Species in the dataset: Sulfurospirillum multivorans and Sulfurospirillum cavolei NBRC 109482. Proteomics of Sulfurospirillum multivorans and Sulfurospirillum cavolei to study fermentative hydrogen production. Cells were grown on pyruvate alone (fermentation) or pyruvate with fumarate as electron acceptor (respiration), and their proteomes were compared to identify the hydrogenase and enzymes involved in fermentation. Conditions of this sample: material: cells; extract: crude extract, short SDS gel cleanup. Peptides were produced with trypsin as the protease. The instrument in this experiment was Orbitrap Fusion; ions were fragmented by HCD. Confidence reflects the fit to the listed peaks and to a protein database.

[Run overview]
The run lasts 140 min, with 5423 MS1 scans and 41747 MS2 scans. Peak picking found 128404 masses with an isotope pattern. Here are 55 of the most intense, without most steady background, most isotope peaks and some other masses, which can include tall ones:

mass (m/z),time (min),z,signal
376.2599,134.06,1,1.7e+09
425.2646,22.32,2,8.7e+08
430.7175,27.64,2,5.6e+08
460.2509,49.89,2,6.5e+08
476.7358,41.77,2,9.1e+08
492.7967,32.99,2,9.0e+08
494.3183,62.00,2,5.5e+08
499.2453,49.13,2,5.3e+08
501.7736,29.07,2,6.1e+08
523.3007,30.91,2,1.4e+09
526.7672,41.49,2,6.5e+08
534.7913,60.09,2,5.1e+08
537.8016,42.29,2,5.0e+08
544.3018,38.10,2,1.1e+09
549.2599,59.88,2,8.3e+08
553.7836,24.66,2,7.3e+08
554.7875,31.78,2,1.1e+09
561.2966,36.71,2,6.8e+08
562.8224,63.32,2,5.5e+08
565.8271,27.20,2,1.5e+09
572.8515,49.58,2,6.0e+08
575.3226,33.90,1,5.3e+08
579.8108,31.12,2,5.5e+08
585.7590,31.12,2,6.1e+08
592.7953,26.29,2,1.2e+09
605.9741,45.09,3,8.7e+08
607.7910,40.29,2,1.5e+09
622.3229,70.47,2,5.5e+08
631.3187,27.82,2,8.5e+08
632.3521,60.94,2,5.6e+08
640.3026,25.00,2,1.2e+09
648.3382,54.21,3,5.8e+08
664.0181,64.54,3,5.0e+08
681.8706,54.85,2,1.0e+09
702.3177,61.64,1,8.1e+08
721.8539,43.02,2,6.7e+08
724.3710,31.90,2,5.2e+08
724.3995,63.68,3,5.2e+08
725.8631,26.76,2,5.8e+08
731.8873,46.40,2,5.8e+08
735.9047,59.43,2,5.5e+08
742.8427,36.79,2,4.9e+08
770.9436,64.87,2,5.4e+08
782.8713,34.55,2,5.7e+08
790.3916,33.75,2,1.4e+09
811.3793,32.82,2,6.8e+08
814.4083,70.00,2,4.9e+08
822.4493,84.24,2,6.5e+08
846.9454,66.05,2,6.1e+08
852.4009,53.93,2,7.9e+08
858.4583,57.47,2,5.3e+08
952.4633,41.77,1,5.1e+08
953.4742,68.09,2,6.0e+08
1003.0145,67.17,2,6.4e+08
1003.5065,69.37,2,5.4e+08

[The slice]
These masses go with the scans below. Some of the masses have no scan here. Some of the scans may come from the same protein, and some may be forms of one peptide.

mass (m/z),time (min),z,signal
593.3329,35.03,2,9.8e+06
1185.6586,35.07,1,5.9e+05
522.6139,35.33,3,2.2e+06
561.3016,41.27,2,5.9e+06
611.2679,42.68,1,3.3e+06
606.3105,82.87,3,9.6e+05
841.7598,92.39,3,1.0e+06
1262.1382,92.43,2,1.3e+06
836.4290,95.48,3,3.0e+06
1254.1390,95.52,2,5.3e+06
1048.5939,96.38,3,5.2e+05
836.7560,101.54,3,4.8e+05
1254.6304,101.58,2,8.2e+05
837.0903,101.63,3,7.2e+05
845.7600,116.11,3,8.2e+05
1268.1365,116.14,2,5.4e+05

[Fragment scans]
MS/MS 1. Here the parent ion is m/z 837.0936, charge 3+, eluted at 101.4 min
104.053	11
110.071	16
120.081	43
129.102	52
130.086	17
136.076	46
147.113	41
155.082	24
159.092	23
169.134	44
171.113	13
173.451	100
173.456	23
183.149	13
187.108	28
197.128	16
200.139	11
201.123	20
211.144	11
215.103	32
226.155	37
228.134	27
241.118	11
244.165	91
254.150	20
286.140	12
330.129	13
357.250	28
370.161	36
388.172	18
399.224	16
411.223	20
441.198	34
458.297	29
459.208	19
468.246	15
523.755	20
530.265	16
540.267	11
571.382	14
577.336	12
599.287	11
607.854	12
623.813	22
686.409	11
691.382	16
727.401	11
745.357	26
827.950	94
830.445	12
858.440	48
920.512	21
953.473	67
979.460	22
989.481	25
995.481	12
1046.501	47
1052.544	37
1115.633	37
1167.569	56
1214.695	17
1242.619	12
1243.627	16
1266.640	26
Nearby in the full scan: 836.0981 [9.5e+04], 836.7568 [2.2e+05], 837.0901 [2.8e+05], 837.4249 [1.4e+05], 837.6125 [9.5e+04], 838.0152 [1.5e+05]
Peaks accounted for:
104.053  immonium M
120.081  immonium F
129.102  y1-H2O
130.086  y1-NH3
136.076  immonium Y
147.113  y1
226.155  y2-H2O
244.165  y2
254.150  int GPV
330.129  int DVD
357.250  y3
411.223  int PVVD
577.336  y5
599.287  b6-NH3
691.382  y6
953.473  y8
1052.544  y9
1167.569  y10
1243.627  b12
1266.640  y11
Sequence: MNGLISQVM[+15.9949]GPVVDVDFNGYLPK, probability 0.85; alternatively M[+15.9949]NGLISQVMGPVVDVDFNGYLPK, probability 0.05

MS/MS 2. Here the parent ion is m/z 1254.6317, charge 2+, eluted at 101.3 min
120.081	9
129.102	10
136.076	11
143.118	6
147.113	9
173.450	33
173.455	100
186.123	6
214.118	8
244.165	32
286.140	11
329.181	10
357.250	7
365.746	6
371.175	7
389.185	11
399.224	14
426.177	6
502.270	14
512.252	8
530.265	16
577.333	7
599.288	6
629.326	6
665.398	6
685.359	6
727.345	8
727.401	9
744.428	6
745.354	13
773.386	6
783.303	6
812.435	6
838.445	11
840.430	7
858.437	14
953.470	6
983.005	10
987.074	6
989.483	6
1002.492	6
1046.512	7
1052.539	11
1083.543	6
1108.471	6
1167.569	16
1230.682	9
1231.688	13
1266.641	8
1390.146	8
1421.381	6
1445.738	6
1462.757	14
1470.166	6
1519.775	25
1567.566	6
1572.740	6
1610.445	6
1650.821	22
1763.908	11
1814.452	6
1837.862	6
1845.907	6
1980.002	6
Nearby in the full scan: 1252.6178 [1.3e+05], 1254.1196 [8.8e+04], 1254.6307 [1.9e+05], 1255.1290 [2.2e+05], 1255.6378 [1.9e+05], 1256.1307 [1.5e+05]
Peaks accounted for:
120.081  immonium F
129.102  y1-H2O
136.076  immonium Y
147.113  y1
244.165  y2
286.140  int N[+0.9840]GL
329.181  int ISQ
357.250  y3
399.224  int N[+0.9840]GLI
502.270  a5
512.252  b5-H2O
530.265  b5
577.333  y5
599.288  b6-H2O
727.345  b7-H2O
745.354  b7
838.445  y7
840.430  b8-H2O
858.437  b8
953.470  y8
989.483  b9
1052.539  y9
1167.569  y10
1266.641  y11
1445.738  y13-NH3
1462.757  y13
1519.775  y14
1650.821  y15
1763.908  y16
Sequence: MN[+0.9840]GLISQIMGPVVDVDFNGYLPK, probability 0.99

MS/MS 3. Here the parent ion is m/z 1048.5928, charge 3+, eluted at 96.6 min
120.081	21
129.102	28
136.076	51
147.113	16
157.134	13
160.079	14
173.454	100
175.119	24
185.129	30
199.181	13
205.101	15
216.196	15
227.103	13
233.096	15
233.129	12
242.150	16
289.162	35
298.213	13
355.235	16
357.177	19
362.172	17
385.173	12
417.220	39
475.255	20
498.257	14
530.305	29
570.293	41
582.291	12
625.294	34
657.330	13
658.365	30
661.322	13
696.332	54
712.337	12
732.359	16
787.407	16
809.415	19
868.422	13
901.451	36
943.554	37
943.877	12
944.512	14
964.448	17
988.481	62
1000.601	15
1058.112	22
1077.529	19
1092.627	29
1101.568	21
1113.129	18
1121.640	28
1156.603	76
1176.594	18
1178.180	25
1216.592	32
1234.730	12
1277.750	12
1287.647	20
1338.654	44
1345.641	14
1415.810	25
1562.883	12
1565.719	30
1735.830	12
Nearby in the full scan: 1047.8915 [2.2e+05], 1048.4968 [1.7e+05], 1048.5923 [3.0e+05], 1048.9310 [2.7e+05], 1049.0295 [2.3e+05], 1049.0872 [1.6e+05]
Peaks accounted for:
129.102  y1-H2O
136.076  immonium Y
147.113  y1
157.134  a2
185.129  b2
657.330  b6-H2O
943.554  y18^2+
943.877  y26^3+
1092.627  y10
1113.129  y21-NH3^2+
1121.640  y21^2+
1178.180  y22^2+
1234.730  y23^2+
1277.750  y12
1562.883  y15
Sequence: IAEPYTLIQDLPLLGIDGKPAITLYLSSK at M+1, probability 0.90

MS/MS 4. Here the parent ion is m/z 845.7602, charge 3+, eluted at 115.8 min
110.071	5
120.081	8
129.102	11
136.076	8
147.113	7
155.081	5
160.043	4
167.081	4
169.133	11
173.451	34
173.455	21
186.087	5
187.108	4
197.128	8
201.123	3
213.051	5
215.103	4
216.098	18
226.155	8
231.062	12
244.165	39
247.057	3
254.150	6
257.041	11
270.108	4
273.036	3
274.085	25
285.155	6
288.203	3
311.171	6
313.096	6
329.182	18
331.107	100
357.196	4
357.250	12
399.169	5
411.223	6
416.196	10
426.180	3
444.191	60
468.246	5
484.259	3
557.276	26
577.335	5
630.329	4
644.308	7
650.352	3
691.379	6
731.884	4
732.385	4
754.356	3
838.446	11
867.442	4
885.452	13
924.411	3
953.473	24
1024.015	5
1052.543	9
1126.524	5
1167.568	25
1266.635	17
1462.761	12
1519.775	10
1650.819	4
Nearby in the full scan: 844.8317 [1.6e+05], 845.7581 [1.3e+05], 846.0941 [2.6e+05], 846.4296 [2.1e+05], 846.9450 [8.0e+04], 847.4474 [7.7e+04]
Against scan 1, the neutral mass is about 26.00 Da heavier. The peaks in common include scan 1's y2, y3, y5, y6, y8, y9, y10 and y11.
Peaks accounted for:
120.081  immonium F
129.102  y1-H2O
136.076  immonium Y
147.113  y1
226.155  y2-H2O
244.165  y2
254.150  int GPV
285.155  int NGL
311.171  int ISQ-H2O
329.182  int ISQ
357.250  y3
411.223  int PVVD
416.196  int QVMG
577.335  y5
691.379  y6
731.884  y13^2+
732.385  y13^2+ isotope
838.446  y7
867.442  b8-H2O
885.452  b8
953.473  y8
1052.543  y9
1167.568  y10
1266.635  y11
1462.761  y13
1519.775  y14
1650.819  y15
Sequence: [+42.0106]-MNGLISQVMGPVVDVDFNGYLPK, probability 0.99

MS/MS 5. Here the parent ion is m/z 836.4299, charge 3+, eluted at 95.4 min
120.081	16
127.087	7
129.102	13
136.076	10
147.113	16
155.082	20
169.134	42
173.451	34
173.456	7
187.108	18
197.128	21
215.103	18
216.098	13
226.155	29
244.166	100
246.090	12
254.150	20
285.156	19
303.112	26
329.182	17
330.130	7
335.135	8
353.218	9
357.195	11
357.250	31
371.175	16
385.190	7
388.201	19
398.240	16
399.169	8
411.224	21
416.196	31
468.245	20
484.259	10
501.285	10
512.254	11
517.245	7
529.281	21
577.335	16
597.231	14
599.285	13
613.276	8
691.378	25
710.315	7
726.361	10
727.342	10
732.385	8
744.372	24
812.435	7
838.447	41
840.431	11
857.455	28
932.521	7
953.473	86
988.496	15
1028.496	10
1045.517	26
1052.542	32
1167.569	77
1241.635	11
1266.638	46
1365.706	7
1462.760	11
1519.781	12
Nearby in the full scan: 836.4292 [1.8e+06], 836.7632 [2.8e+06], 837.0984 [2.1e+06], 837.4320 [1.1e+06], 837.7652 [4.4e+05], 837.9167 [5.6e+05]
Relative to scan 2, the neutral mass is about 0.98 Da lighter. Shared peaks include that scan's y5, y7, y8, y9, y10, y11, y13 and y14. Shifted by that mass: that scan's b5 to 529.281, b7 to 744.372, b8 to 857.455, b9 to 988.496.
Peaks accounted for:
120.081  immonium F
127.087  int GP-CO
129.102  y1-H2O
136.076  immonium Y
147.113  y1
155.082  int GP
169.134  int PV-CO
187.108  int VD-CO
197.128  int PV
215.103  int VD
216.098  int SQ
226.155  y2-H2O
244.166  y2
246.090  b2
254.150  int GPV
285.156  int NGL
303.112  b3
329.182  int ISQ
330.130  int DVD
335.135  int NGY
353.218  int GPVV
357.250  y3
385.190  int MGPV
388.201  a4
398.240  int NGLI
399.169  b4-NH3
411.224  int PVVD
416.196  b4
501.285  a5
512.254  b5-NH3
529.281  b5
577.335  y5
599.285  b6-NH3
691.378  y6
726.361  b7-H2O
727.342  b7-NH3
744.372  b7
838.447  y7
840.431  b8-NH3
857.455  b8
953.473  y8
988.496  b9
1028.496  b10-NH3
1045.517  b10
1052.542  y9
1167.569  y10
1241.635  b12
1266.638  y11
1365.706  y12
1462.760  y13
1519.781  y14
Sequence: MNGLISQIMGPVVDVDFNGYLPK, probability 0.98

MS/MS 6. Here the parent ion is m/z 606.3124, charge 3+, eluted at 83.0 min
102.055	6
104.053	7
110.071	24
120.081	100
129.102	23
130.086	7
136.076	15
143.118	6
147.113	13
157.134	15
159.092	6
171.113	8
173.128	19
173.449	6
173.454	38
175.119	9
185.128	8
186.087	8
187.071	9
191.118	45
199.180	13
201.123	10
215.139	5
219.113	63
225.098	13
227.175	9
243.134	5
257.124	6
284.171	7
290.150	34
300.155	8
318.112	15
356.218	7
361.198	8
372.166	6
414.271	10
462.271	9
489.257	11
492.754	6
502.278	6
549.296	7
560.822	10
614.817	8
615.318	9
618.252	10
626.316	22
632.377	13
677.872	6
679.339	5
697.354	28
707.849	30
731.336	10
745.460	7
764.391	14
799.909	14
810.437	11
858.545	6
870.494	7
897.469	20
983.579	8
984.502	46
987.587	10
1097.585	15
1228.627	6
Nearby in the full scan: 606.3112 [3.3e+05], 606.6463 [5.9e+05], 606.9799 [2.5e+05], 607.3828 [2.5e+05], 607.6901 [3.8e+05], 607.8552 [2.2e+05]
Peaks accounted for:
102.055  immonium E
104.053  immonium M
110.071  immonium H
120.081  immonium F
143.118  int LG-CO
157.134  int AL-CO
159.092  immonium W
171.113  int LG
173.128  int LS-CO
175.119  y1
185.128  int AL
187.071  int GE
191.118  a2
201.123  int LS
219.113  b2
290.150  b3
300.155  int LGE
318.112  int GEM
361.198  y2
489.257  y3
492.754  y8^2+
549.296  y9^2+
614.817  y10^2+
615.318  y10^2+ isotope
626.316  y4
679.339  y11^2+
697.354  y5
707.849  y12^2+
764.391  y13^2+
799.909  y14^2+
810.437  y6
897.469  y7
984.502  y8
1097.585  y9
1228.627  y10
Sequence: FAALGEMLSSIAHQWR, probability 0.99

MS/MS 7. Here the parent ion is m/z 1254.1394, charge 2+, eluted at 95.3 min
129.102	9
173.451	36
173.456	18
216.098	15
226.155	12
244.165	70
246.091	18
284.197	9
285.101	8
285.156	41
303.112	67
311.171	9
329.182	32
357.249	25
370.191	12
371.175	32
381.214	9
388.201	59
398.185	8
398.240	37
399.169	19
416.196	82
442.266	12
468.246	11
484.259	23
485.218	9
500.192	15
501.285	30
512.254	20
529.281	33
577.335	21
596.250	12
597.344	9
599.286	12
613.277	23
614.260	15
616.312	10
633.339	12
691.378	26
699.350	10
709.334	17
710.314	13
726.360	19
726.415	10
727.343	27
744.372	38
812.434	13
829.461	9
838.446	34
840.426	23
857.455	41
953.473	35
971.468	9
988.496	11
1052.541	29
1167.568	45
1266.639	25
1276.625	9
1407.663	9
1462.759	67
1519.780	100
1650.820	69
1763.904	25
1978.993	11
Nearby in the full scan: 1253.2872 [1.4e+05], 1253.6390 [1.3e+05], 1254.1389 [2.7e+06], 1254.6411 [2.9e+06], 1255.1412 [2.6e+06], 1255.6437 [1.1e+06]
The same neutral mass as scan 5, in a different charge state and at about the same time. Recurring here: scan 5's y6, y7, y8, y9, y10, y11, y13 and y14.
Peaks accounted for:
129.102  y1-H2O
216.098  int SQ
226.155  y2-H2O
244.165  y2
246.091  b2
284.197  int GLI
285.101  b3-H2O
285.156  int NGL
303.112  b3
311.171  int ISQ-H2O
329.182  int ISQ
357.249  y3
388.201  a4
398.185  b4-H2O
398.240  int NGLI
399.169  b4-NH3
416.196  b4
442.266  int LISQ
501.285  a5
512.254  b5-NH3
529.281  b5
577.335  y5
599.286  b6-NH3
616.312  b6
691.378  y6
726.360  b7-H2O
727.343  b7-NH3
744.372  b7
829.461  a8
838.446  y7
840.426  b8-NH3
857.455  b8
953.473  y8
971.468  b9-NH3
988.496  b9
1052.541  y9
1167.568  y10
1266.639  y11
1462.759  y13
1519.780  y14
1650.820  y15
1763.904  y16
1978.993  y18
Sequence: MNGLISQIMGPVVDVDFNGYLPK, probability 0.95

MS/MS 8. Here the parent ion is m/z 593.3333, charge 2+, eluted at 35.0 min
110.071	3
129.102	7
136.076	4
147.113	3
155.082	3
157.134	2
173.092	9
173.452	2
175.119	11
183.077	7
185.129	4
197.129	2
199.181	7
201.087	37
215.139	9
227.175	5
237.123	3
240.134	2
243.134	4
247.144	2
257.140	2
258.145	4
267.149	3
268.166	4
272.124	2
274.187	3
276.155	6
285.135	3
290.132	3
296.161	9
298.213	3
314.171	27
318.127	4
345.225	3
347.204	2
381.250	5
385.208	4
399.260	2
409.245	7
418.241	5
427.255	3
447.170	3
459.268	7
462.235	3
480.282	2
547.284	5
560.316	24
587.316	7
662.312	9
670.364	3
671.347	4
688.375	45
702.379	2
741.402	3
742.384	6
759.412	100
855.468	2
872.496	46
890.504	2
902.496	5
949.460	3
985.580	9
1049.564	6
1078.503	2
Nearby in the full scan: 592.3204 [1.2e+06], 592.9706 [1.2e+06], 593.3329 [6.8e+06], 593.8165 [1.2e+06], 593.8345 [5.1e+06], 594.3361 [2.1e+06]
Peaks accounted for:
157.134  int AL-CO
173.092  a2
175.119  y1
183.077  b2-H2O
185.129  int AL
199.181  int LL-CO
201.087  b2
227.175  int LL
274.187  y2
296.161  b3-H2O
298.213  int ALL
314.171  b3
345.225  y3
399.260  a4
409.245  b4-H2O
427.255  b4
459.268  y4
480.282  b5-H2O
560.316  y5
670.364  y6-H2O
671.347  y6-NH3
688.375  y6
741.402  y7-H2O
742.384  y7-NH3
759.412  y7
855.468  y8-NH3
872.496  y8
985.580  y9
Sequence: EALLAQTNAVR, probability 0.99

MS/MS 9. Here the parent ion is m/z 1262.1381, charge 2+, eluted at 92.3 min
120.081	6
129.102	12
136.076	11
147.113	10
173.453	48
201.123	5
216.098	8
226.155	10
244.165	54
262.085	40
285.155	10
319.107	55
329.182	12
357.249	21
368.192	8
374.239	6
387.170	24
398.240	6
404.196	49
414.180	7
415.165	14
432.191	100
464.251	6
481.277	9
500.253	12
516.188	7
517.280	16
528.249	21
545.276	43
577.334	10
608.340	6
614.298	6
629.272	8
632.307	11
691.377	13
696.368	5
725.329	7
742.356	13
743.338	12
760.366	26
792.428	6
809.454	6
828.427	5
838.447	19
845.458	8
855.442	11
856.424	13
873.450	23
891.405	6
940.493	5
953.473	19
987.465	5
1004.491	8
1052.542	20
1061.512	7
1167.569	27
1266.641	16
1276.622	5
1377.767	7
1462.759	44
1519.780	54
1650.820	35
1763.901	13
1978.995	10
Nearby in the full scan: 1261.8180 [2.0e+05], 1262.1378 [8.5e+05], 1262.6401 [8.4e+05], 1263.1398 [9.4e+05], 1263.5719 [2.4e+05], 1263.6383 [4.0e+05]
Relative to scan 5, this peptide measures about 15.99 Da heavier. Recurring here: scan 5's y6, y7, y8, y9, y10, y11, y13 and y14. Shifted by that mass: scan 5's b2 to 262.085, b3 to 319.107, b4 to 432.191, b5 to 545.276, b7 to 760.366.
Peaks accounted for:
120.081  immonium F
129.102  y1-H2O
136.076  immonium Y
147.113  y1
201.123  int IS
216.098  int SQ
226.155  y2-H2O
244.165  y2
262.085  b2
285.155  int NGL
319.107  b3
329.182  int ISQ
357.249  y3
368.192  b4-CH4SO
398.240  int NGLI
404.196  a4
414.180  b4-H2O
415.165  b4-NH3
432.191  b4
481.277  b5-CH4SO
517.280  a5
528.249  b5-NH3
545.276  b5
577.334  y5
614.298  b6-H2O
632.307  b6
691.377  y6
696.368  b7-CH4SO
742.356  b7-H2O
743.338  b7-NH3
760.366  b7
809.454  b8-CH4SO
838.447  y7
845.458  a8
855.442  b8-H2O
856.424  b8-NH3
873.450  b8
940.493  b9-CH4SO
953.473  y8
987.465  b9-NH3
1004.491  b9
1052.542  y9
1061.512  b10
1167.569  y10
1266.641  y11
1462.759  y13
1519.780  y14
1650.820  y15
1763.901  y16
1978.995  y18
Sequence: M[+15.9949]NGLISQIMGPVVDVDFNGYLPK, probability 0.99

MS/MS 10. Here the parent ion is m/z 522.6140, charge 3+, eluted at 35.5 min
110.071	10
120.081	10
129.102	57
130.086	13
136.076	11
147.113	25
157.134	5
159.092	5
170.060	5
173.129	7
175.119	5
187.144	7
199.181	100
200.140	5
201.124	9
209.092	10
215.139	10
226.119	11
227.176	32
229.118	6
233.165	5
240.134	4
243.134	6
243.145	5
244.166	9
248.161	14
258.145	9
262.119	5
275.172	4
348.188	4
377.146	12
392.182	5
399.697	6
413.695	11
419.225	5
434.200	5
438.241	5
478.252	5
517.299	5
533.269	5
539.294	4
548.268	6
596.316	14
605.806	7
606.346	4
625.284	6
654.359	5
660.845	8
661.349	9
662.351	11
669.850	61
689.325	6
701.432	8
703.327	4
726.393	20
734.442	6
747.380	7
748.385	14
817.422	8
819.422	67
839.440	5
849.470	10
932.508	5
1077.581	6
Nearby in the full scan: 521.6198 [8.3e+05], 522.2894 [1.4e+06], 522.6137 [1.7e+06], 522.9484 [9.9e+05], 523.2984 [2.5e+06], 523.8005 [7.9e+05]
Peaks accounted for:
110.071  immonium H
129.102  y1-H2O
130.086  y1-NH3
147.113  y1
226.119  b2-NH3
243.145  b2
258.145  y2-NH3
275.172  y2
517.299  y4
605.806  y10^2+
654.359  y5
662.351  y11^2+
726.393  y12^2+
839.440  y7
Sequence: NKLEELNAHLEQK, probability 0.99

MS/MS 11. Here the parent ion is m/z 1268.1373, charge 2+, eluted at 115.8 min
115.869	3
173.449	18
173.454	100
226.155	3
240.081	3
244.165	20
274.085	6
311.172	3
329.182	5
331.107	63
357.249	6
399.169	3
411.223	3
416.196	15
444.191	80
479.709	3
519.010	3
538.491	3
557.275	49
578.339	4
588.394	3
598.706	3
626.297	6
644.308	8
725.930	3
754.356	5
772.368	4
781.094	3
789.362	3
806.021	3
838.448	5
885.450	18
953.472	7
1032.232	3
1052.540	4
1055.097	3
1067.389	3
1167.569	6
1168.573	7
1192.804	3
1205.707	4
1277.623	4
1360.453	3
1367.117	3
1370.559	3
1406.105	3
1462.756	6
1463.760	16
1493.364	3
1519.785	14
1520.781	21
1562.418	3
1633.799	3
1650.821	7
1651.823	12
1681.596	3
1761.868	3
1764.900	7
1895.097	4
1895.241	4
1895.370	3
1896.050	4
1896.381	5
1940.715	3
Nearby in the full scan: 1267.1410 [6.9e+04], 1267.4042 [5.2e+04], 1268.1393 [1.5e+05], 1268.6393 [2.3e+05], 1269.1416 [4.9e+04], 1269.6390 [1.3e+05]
Same neutral mass as scan 4, at another charge and at about the same time. Shared peaks include that scan's y3, y7, y8, y9, y10, y13, y14 and y15.
Peaks accounted for:
226.155  y2-H2O
244.165  y2
357.249  y3
838.448  y7
885.450  b8
953.472  y8
1052.540  y9
1167.569  y10
1168.573  y10 isotope
1462.756  y13
1519.785  y14
1520.781  y14 isotope
1633.799  y15-NH3
1650.821  y15
1651.823  y15 isotope
Sequence: [+42.0106]-MNGLISQVMGPVVDVDFNGYLPK, probability 0.90

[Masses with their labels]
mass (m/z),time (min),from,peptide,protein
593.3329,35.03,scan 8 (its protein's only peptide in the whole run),EALLAQTNAVR,rlmI (rests on one peptide)
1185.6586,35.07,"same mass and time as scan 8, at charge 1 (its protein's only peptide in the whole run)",EALLAQTNAVR,rlmI (rests on one peptide)
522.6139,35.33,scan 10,NKLEELNAHLEQK,histidine kinase (A0AA86DZ11)
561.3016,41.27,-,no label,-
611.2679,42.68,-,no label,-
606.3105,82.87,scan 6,FAALGEMLSSIAHQWR,histidine kinase (A0AA86DZ11)
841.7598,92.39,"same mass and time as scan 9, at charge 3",M[+15.9949]NGLISQIMGPVVDVDFNGYLPK,atpD
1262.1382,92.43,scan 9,M[+15.9949]NGLISQIMGPVVDVDFNGYLPK,atpD
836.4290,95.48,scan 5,MNGLISQIMGPVVDVDFNGYLPK,atpD
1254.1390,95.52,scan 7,MNGLISQIMGPVVDVDFNGYLPK,atpD
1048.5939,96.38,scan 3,IAEPYTLIQDLPLLGIDGKPAITLYLSSK at M+1,histidine kinase (A0AA86DZ11)
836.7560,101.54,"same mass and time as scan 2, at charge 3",MN[+0.9840]GLISQIMGPVVDVDFNGYLPK,atpD
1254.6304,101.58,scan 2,MN[+0.9840]GLISQIMGPVVDVDFNGYLPK,atpD
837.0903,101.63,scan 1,MNGLISQVM[+15.9949]GPVVDVDFNGYLPK (site uncertain),a variant or close relative of atpD
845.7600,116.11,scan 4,[+42.0106]-MNGLISQVMGPVVDVDFNGYLPK,a variant or close relative of atpD
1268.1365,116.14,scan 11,[+42.0106]-MNGLISQVMGPVVDVDFNGYLPK,a variant or close relative of atpD

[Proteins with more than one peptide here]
- Scans 1, 2, 4, 5, 7, 9 and 11: 2 peptides of ATP synthase subunit beta (atpD, A0AA86AK08) or of its close relatives.
- Scans 3, 6 and 10: 3 peptides of histidine kinase (SMUL_2607, A0AA86DZ11). These scans cover residues 202-230, 311-323 and 344-359 of its 567 residues.